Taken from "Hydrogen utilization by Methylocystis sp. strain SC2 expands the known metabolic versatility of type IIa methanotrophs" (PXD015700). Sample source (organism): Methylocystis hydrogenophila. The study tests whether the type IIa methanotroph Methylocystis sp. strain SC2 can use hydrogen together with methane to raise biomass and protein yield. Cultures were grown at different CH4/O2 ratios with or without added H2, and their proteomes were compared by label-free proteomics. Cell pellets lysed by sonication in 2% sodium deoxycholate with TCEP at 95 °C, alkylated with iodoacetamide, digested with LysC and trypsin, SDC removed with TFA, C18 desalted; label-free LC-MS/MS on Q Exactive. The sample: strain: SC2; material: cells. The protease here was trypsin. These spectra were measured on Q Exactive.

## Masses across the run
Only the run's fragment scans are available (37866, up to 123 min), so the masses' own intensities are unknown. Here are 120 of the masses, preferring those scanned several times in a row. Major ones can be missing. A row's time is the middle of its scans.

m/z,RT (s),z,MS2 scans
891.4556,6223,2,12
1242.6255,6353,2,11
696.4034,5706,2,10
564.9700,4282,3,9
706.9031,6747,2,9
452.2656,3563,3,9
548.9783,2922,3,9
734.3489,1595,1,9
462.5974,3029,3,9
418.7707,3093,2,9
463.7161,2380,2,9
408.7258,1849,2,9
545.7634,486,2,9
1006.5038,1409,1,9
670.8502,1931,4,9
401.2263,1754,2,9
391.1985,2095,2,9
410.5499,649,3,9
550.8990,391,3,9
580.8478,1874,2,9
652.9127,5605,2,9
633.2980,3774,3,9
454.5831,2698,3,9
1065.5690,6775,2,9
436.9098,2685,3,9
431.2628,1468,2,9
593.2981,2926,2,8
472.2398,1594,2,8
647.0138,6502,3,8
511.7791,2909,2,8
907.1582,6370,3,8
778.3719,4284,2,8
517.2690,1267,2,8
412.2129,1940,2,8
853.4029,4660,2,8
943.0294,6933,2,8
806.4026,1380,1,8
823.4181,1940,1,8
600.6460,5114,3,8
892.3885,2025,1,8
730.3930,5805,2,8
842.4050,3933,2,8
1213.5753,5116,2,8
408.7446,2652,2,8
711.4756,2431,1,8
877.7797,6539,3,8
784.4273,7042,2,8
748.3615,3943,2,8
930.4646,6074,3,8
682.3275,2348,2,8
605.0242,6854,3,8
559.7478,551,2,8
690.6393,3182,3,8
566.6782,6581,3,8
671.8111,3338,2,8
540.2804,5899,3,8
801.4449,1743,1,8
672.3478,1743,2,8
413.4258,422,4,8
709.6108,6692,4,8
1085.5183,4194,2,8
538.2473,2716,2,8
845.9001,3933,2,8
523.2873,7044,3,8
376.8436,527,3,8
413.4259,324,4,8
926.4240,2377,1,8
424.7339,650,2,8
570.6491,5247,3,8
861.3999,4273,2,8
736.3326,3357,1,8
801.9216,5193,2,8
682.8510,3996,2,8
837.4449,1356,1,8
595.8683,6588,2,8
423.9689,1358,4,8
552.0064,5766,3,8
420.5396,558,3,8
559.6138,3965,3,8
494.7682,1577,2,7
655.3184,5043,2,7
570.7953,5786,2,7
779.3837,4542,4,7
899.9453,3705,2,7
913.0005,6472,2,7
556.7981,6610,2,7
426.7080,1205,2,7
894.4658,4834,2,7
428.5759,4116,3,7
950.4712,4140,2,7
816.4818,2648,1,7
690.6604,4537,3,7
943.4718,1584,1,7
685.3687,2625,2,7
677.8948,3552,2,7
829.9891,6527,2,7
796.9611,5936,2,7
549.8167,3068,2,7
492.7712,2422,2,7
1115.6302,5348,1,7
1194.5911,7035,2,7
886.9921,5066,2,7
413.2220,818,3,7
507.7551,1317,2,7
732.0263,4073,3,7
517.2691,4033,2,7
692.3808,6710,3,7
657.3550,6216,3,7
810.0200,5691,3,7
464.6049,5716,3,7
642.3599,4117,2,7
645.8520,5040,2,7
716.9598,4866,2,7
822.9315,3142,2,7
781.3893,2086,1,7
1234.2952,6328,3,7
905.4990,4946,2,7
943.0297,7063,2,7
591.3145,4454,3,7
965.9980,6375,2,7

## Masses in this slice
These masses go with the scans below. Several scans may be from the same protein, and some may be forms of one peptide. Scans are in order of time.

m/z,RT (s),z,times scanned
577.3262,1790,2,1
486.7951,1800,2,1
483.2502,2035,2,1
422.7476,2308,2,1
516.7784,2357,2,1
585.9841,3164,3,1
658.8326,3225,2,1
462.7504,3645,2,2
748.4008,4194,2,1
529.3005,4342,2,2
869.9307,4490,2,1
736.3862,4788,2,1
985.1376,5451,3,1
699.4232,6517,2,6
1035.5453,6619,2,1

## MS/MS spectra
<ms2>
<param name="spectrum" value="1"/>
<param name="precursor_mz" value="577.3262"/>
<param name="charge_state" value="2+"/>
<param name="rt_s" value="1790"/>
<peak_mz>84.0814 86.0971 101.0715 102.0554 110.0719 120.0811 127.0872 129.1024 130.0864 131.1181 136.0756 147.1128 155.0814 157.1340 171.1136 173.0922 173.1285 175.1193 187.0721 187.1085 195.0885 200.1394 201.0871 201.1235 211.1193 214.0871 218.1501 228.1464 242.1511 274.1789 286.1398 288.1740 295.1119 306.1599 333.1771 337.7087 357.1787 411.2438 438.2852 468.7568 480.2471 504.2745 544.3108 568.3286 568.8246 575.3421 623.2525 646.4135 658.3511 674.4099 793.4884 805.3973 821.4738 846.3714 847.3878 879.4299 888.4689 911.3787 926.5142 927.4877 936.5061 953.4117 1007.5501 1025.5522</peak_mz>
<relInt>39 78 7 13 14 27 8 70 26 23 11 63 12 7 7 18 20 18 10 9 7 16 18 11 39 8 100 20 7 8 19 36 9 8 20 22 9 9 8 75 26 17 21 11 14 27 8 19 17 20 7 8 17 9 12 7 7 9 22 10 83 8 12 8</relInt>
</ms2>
Putative IDs:
* ARPLHVFDAK, firm, 99%
Annotated peaks:
147.11 y1
218.15 y2
333.18 y3
480.25 y4
926.51 y8
228.15 b2
438.29 b4
575.34 b5
288.17 b5++
674.41 b6
337.71 b6++
821.47 b7
411.24 b7++
936.51 b8
468.76 b8++
1007.55 b9
504.27 b9++
129.10 y1-H2O
130.09 y1-NH3
200.14 y2-H2O
201.12 y2-NH3
211.12 b2-NH3
646.41 a6
793.49 a7
568.33 precursor-H2O++
187.07 int. DA
84.08 imm. K-NH3
86.10 imm. L/I
110.07 imm. H
120.08 imm. F

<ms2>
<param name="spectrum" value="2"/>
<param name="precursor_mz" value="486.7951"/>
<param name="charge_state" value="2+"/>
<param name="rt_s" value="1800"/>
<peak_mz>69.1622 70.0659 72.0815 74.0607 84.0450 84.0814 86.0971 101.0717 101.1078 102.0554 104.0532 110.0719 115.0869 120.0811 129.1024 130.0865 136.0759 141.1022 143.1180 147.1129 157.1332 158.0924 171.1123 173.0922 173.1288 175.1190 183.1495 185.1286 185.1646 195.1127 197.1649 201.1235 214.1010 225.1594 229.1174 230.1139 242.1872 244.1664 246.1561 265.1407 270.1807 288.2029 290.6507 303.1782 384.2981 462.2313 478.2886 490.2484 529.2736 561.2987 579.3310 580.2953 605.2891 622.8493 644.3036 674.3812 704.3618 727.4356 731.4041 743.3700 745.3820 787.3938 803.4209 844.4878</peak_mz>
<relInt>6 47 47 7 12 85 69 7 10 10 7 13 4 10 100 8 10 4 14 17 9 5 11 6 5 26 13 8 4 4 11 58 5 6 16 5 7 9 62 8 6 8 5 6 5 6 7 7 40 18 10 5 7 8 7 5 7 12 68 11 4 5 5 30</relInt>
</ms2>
Putative IDs:
* KLGIVTDAR, firm, 99%
Annotated peaks:
175.12 y1
246.16 y2
462.23 y4
561.30 y5
674.38 y6
731.40 y7
844.49 y8
242.19 b2
727.44 b7
158.09 y1-NH3
225.16 b2-NH3
101.11 a1
270.18 int. GIV
72.08 imm. V
74.06 imm. T
84.08 imm. K-NH3
86.10 imm. L/I

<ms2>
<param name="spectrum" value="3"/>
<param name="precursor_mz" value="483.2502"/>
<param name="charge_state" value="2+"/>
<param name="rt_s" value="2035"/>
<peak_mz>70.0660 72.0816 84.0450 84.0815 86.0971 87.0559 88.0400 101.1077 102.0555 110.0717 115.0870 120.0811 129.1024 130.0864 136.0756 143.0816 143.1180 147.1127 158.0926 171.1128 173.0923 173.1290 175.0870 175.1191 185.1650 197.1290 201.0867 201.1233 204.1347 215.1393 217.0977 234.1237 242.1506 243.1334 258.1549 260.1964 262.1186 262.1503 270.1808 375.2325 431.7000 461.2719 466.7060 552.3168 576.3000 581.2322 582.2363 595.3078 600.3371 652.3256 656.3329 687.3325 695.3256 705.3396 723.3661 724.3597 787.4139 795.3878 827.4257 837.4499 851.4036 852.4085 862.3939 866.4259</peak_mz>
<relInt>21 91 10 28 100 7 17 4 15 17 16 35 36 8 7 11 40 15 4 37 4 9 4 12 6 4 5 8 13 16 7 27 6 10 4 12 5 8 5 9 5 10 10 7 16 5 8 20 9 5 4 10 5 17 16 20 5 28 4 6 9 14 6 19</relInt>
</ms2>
Putative IDs:
* VAAEGYDLK, firm, 98%
Annotated peaks:
147.11 y1
260.20 y2
595.31 y5
795.39 y7
866.43 y8
171.11 b2
242.15 b3
129.10 y1-H2O
130.09 y1-NH3
143.12 a2
115.09 int. AA-CO
143.08 int. AA
173.09 int. AE-CO
201.09 int. AE
72.08 imm. V
84.05 imm. E-H2O
84.08 imm. K-NH3
86.10 imm. L/I
88.04 imm. D
101.11 imm. K
102.06 imm. E
136.08 imm. Y

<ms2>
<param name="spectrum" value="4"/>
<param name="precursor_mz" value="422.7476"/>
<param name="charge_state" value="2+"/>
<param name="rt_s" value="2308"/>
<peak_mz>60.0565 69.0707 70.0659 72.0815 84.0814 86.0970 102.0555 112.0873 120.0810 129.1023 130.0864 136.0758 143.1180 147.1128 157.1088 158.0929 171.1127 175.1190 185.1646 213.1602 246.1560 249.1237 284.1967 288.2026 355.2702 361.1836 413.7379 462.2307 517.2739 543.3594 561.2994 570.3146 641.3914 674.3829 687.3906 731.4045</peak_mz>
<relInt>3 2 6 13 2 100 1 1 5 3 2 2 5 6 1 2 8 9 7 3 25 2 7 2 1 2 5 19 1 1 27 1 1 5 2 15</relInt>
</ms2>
Compared with scan 2, the neutral mass is about 128.10 Da lighter. Shared peaks include scan 2's y1, y2, y4, y5, y6 and y7.
Putative IDs:
* LGIVTDAR, firm, 99%
Annotated peaks:
175.12 y1
246.16 y2
361.18 y3
462.23 y4
561.30 y5
674.38 y6
731.40 y7
171.11 b2
284.20 b3
157.11 y1-H2O
158.09 y1-NH3
143.12 a2
413.74 precursor-H2O++
185.16 int. IV-CO
213.16 int. IV
72.08 imm. V
86.10 imm. L/I
112.09 imm. R-NH3

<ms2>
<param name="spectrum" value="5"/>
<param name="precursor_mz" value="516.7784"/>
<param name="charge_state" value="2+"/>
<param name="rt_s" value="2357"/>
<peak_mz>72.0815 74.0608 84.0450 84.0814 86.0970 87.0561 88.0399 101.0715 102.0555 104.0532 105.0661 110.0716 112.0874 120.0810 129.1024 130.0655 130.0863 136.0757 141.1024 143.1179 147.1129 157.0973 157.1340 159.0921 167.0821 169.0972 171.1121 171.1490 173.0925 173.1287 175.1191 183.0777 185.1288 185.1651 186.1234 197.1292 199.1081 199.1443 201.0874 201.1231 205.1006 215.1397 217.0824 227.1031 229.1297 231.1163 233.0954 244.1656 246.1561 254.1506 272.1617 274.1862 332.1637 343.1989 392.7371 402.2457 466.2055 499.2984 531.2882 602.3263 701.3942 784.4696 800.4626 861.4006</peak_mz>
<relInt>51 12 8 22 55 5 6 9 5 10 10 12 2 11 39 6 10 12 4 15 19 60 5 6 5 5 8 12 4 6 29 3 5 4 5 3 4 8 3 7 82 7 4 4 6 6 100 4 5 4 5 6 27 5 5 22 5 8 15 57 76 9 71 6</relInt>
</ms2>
Putative IDs:
* TMVVAEGVAR, firm, 99%
Annotated peaks:
175.12 y1
246.16 y2
402.25 y4
531.29 y5
602.33 y6
701.39 y7
800.46 y8
233.10 b2
332.16 b3
229.13 y2-NH3
74.06 a1
205.10 a2
129.10 int. GV-CO
143.12 int. VA-CO
157.10 int. GV
171.11 int. VA
171.15 int. VV-CO
173.09 int. AE-CO
183.08 int. AE-H2O
199.14 int. VV
201.09 int. AE
231.12 int. MV
72.08 imm. V
84.05 imm. E-H2O
102.06 imm. E
104.05 imm. M
112.09 imm. R-NH3

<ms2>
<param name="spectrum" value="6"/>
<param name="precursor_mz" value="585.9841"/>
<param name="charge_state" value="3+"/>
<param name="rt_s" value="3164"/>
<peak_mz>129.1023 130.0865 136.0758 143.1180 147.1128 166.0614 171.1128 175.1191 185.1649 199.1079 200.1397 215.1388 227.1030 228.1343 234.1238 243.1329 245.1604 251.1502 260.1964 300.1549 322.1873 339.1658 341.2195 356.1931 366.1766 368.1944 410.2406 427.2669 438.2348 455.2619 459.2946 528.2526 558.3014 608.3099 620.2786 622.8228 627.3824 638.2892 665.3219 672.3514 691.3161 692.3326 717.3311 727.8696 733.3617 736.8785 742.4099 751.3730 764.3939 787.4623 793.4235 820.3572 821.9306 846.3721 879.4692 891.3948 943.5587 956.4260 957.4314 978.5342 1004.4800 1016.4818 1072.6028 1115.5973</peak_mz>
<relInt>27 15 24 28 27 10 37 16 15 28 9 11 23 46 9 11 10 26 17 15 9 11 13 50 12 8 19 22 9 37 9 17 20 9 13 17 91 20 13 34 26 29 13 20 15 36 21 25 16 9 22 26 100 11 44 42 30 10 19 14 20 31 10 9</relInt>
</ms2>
Putative IDs:
* IGLEVEHVHDPAAQLK, firm, 99%
Annotated peaks:
147.11 y1
260.20 y2
459.29 y4
627.38 y6
742.41 y7
879.47 y8
978.53 y9
1115.60 y10
558.30 y10++
622.82 y11++
672.35 y12++
736.88 y13++
793.42 y14++
821.93 y15++
171.11 b2
129.10 y1-H2O
130.09 y1-NH3
727.87 y13-H2O++
143.12 a2
300.15 int. GLE
366.18 int. VEH
368.19 int. PAAQ

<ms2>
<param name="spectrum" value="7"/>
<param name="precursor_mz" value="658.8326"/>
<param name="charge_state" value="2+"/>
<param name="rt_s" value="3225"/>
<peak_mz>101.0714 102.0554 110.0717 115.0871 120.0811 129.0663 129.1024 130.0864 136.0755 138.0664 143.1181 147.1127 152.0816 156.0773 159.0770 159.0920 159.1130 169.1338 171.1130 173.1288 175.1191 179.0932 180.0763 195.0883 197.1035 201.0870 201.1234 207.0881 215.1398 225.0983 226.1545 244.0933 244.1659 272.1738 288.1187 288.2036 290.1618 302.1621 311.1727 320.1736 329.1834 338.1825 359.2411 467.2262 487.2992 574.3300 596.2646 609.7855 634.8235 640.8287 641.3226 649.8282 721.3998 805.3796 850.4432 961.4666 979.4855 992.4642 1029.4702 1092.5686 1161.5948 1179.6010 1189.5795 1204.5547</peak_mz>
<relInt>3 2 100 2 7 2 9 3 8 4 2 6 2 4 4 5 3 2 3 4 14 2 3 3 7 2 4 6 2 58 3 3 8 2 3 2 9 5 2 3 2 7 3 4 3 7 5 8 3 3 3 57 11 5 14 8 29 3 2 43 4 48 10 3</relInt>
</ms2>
Putative IDs:
* HSIEEFSQALR, firm, 99%
Annotated peaks:
175.12 y1
288.20 y2
359.24 y3
487.30 y4
574.33 y5
721.40 y6
850.44 y7
979.49 y8
1092.57 y9
1179.60 y10
225.10 b2
338.18 b3
467.23 b4
596.26 b5
1029.47 b9
961.47 y8-H2O
1161.59 y10-H2O
207.09 b2-H2O
320.17 b3-H2O
197.10 a2
649.83 precursor-H2O++
173.13 int. SI-CO
201.12 int. SI
101.07 imm. Q
102.06 imm. E
110.07 imm. H
120.08 imm. F

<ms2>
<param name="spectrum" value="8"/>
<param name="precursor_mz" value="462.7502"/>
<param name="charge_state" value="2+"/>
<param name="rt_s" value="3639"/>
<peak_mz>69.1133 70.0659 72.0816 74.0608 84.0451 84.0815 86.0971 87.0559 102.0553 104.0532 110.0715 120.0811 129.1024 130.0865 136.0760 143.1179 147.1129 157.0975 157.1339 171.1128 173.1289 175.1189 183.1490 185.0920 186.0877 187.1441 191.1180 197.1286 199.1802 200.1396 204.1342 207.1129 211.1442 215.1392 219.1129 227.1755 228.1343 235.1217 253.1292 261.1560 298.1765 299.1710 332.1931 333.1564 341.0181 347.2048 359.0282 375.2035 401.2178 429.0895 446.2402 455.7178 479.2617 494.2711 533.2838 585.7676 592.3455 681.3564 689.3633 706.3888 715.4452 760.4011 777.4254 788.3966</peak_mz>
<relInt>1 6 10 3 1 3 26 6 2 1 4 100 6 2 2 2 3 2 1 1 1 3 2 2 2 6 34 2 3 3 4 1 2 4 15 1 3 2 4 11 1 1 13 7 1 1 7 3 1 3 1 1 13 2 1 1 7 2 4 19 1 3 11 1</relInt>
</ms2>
Putative IDs:
* FANLFAGGK, firm, 99%
Annotated peaks:
147.11 y1
204.13 y2
261.16 y3
332.19 y4
479.26 y5
592.35 y6
706.39 y7
777.43 y8
219.11 b2
333.16 b3
446.24 b4
129.10 y1-H2O
130.09 y1-NH3
689.36 y7-NH3
760.40 y8-NH3
191.12 a2
186.09 int. AN
200.14 int. NL-CO
228.13 int. NL
299.17 int. ANL
375.20 int. NLF
84.08 imm. K-NH3
86.10 imm. L/I
87.06 imm. N
120.08 imm. F

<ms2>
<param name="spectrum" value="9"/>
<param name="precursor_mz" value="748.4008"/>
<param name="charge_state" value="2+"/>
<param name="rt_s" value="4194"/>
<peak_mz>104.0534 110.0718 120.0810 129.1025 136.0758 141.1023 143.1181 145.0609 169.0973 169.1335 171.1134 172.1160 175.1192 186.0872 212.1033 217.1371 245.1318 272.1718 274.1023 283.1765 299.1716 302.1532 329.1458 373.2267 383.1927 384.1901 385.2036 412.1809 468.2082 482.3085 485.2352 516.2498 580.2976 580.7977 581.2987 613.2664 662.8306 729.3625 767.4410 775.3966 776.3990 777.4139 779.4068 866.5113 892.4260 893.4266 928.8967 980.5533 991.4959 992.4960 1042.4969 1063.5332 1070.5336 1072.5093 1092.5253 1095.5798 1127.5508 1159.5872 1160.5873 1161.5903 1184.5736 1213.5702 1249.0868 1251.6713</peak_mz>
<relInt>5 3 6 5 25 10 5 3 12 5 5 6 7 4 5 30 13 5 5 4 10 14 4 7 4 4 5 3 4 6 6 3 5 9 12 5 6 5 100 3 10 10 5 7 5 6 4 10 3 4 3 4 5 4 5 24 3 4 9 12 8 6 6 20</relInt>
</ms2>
Putative IDs:
* MIGVDNVPSTPLPR, firm, 99%
Annotated peaks:
175.12 y1
272.17 y2
482.31 y4
767.44 y7
866.51 y8
980.55 y9
1095.58 y10
1251.67 y12
245.13 b2
302.15 b3
516.25 b5
729.36 b7
613.27 b6-NH3
217.14 a2
143.12 int. IG-CO
171.11 int. IG
329.15 int. VDN
383.19 int. PSTP
104.05 imm. M

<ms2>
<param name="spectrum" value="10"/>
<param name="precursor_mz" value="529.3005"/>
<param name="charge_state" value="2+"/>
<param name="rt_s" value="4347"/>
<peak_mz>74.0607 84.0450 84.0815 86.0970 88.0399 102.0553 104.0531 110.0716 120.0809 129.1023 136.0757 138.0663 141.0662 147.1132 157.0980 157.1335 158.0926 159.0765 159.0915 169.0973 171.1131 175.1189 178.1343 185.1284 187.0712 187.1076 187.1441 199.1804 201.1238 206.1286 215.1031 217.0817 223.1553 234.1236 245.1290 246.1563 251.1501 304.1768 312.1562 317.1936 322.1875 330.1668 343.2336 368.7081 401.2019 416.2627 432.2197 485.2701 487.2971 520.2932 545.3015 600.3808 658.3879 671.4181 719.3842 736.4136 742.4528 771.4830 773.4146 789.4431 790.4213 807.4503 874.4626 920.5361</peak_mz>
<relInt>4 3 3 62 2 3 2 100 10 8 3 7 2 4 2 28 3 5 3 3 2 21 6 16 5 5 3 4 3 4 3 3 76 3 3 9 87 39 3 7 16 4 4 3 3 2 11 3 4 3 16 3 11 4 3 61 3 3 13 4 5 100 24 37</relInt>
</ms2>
Putative IDs:
* HLAPFFGLR, firm, 98%
Annotated peaks:
175.12 y1
736.41 y6
368.71 y6++
807.45 y7
920.54 y8
251.15 b2
322.19 b3
158.09 y1-NH3
719.38 y6-NH3
790.42 y7-NH3
304.18 b3-H2O
223.16 a2
520.29 precursor-H2O++
157.13 int. LA-CO
169.10 int. AP
171.11 int. GL
185.13 int. LA
245.13 int. PF
86.10 imm. L/I
110.07 imm. H
120.08 imm. F

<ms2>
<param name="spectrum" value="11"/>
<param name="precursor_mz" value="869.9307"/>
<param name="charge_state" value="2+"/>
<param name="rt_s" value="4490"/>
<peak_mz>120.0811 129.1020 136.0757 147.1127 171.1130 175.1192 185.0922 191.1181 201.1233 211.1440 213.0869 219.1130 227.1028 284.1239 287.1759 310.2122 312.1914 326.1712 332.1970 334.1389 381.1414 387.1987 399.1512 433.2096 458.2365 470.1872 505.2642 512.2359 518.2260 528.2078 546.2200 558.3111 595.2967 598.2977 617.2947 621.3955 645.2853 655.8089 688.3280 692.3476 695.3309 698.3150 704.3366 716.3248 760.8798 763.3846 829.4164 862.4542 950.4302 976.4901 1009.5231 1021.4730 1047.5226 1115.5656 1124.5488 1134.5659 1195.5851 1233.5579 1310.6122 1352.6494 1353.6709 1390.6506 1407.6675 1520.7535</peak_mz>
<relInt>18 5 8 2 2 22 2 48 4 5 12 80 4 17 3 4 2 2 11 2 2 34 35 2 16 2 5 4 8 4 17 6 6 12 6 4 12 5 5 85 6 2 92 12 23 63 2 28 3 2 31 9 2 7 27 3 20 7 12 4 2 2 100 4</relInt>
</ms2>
Putative IDs:
* AFLPDADFVAPHAPDR, firm, 99%
Annotated peaks:
175.12 y1
387.20 y3
458.24 y4
595.30 y5
692.35 y6
763.38 y7
862.45 y8
1009.52 y9
505.26 y9++
1124.55 y10
1195.59 y11
598.30 y11++
1310.61 y12
655.81 y12++
1407.67 y13
704.34 y13++
1520.75 y14
760.88 y14++
219.11 b2
332.20 b3
1047.52 b10
1390.65 y13-NH3
695.33 y13-H2O++
191.12 a2
171.11 int. VA
185.09 int. PD-CO
211.14 int. LP
213.09 int. PD
284.12 int. PDA
326.17 int. LPD
334.14 int. ADF
399.15 int. PDAD
433.21 int. ADFV
546.22 int. PDADF
645.29 int. PDADFV
120.08 imm. F

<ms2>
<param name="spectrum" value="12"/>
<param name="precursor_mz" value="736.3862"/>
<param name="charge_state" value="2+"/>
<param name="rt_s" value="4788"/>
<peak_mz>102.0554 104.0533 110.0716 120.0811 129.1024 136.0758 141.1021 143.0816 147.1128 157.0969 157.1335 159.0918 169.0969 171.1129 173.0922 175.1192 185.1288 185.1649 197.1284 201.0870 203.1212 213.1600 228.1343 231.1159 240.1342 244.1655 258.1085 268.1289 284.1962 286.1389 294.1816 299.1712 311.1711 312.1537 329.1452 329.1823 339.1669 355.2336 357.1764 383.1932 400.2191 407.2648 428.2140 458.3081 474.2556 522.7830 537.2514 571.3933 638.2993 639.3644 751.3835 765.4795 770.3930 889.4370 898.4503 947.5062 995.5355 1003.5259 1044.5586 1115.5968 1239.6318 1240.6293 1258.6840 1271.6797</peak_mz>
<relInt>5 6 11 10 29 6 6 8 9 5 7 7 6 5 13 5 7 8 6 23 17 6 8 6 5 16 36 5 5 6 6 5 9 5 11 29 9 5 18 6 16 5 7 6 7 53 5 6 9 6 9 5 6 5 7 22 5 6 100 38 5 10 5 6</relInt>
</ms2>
Putative IDs:
* AEGVAPPVLTMMQK, firm, 99%
Annotated peaks:
147.11 y1
537.25 y4
638.30 y5
751.38 y6
947.51 y8
474.26 y8++
1044.56 y9
522.78 y9++
1115.60 y10
1271.68 y12
201.09 b2
258.11 b3
357.18 b4
428.21 b5
129.10 y1-H2O
339.17 b4-H2O
173.09 a2
329.18 a4
400.22 a5
141.10 int. AP-CO
157.10 int. GV
169.10 int. AP
171.11 int. VA
185.16 int. VL-CO
197.13 int. PV
213.16 int. VL
228.13 int. GVA
268.13 int. EGV-H2O
286.14 int. EGV
294.18 int. PPV
407.26 int. PPVL
102.06 imm. E
104.05 imm. M

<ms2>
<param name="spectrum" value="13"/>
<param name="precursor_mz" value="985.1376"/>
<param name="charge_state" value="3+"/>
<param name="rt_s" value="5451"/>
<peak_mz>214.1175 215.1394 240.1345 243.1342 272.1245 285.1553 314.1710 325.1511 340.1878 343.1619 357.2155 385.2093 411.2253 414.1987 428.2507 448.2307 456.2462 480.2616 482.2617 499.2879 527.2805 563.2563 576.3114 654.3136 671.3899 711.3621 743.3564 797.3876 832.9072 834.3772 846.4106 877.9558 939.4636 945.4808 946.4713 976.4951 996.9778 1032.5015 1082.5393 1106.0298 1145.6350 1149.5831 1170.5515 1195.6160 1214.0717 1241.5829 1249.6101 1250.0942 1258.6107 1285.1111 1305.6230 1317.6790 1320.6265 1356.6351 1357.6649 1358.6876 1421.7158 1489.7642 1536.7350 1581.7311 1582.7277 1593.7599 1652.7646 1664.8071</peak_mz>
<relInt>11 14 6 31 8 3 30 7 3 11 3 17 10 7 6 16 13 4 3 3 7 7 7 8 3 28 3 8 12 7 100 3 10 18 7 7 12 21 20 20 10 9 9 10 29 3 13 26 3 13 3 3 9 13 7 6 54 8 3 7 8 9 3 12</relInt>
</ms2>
Putative IDs:
* LEAAAASEFADNVAGDPEIHVPSVDWSR, firm, 99%
Annotated peaks:
448.23 y3
563.26 y4
846.41 y7
945.48 y8
1082.54 y9
1195.62 y10
1421.72 y12
711.36 y12++
1536.74 y13
1593.76 y14
797.39 y14++
1664.81 y15
832.91 y15++
939.46 y17++
996.98 y18++
1032.50 y19++
1106.03 y20++
1170.55 y21++
1214.07 y22++
1285.11 y24++
1320.63 y25++
243.13 b2
314.17 b3
385.21 b4
456.25 b5
527.28 b6
743.36 b8
215.14 a2
357.22 a4
428.25 a5
499.29 a6
214.12 int. NV
272.12 int. EAA
285.16 int. NVA
340.19 int. PEI
343.16 int. EAAA
576.31 int. PEIHV

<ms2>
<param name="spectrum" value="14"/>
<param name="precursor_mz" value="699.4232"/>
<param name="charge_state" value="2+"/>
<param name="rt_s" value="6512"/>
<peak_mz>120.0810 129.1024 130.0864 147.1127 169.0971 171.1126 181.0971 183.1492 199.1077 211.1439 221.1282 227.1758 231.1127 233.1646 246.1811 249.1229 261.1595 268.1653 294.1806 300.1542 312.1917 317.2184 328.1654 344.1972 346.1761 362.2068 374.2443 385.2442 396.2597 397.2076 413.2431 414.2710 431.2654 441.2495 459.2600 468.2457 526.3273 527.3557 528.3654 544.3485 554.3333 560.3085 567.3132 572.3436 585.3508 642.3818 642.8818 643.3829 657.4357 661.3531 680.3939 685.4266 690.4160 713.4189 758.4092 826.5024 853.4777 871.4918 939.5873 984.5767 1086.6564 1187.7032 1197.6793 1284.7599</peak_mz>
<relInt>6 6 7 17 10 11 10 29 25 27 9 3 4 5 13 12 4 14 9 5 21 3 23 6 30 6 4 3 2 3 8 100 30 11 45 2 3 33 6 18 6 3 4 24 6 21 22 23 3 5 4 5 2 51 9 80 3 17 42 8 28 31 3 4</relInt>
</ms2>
Putative IDs: no peptide assigned

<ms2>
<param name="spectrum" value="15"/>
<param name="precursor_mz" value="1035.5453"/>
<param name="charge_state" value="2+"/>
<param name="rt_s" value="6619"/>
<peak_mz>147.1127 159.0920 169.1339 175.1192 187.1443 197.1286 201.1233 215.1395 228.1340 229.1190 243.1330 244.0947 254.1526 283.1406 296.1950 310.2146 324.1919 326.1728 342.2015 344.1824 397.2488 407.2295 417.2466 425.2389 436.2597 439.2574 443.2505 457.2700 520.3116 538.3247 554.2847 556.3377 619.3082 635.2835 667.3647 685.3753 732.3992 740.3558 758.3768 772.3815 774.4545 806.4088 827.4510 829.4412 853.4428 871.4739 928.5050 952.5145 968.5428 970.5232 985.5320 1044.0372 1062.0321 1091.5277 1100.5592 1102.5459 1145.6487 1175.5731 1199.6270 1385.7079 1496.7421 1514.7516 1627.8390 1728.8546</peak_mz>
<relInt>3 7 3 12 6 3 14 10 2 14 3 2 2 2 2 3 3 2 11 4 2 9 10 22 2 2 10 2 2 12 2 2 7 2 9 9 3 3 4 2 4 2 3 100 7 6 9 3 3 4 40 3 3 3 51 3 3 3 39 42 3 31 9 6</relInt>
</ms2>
Putative IDs:
* EVLTLEWVDGVPLSDIER, firm, 99%
Annotated peaks:
175.12 y1
417.25 y3
619.31 y5
732.40 y6
829.44 y7
928.51 y8
985.53 y9
1100.56 y10
1199.63 y11
1385.71 y12
1514.75 y13
1627.84 y14
229.12 b2
342.20 b3
443.25 b4
556.34 b5
685.38 b6
970.52 b8
1496.74 y13-H2O
324.19 b3-H2O
425.24 b4-H2O
538.32 b5-H2O
667.36 b6-H2O
853.44 b7-H2O
952.51 b8-H2O
201.12 a2
169.13 int. VP-CO
187.14 int. LT-CO
197.13 int. VP
215.14 int. LT
243.13 int. LE
254.15 int. GVP
310.21 int. VPL
326.17 int. TLE-H2O
344.18 int. TLE
159.09 imm. W

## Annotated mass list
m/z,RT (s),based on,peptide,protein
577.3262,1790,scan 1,ARPLHVFDAK,pheT
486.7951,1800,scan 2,KLGIVTDAR,pheT
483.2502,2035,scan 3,VAAEGYDLK,ubiB
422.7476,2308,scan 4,LGIVTDAR,pheT
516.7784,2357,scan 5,TMVVAEGVAR,ubiB
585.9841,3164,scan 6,IGLEVEHVHDPAAQLK,a variant or close relative of pheT
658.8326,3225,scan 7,HSIEEFSQALR,ubiB
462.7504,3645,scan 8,FANLFAGGK,ubiB
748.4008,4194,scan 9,MIGVDNVPSTPLPR,pheT
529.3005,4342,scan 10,HLAPFFGLR,pheT
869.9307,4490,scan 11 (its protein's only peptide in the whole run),AFLPDADFVAPHAPDR,Phospholipase (A0ABX6ELH3) (rests on one peptide)
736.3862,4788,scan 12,AEGVAPPVLTMMQK,pheT
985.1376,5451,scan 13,LEAAAASEFADNVAGDPEIHVPSVDWSR,ubiB
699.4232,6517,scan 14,not assigned,-
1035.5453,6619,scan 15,EVLTLEWVDGVPLSDIER,ubiB

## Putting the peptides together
- Scans 1, 2, 4, 6, 9, 10 and 12: 7 peptides of Phenylalanine--tRNA ligase beta subunit (pheT, A0A3G8M413, Methylocystis rosea) or of its close relatives.
- Scans 3, 5, 7, 8, 13 and 15: 6 peptides of 2-polyprenylphenol 6-hydroxylase (ubiB, A0A3G8M8Z3, Methylocystis rosea). These scans cover residues 42-50, 209-236, 240-266, 351-361 and 405-414 of its 521 residues.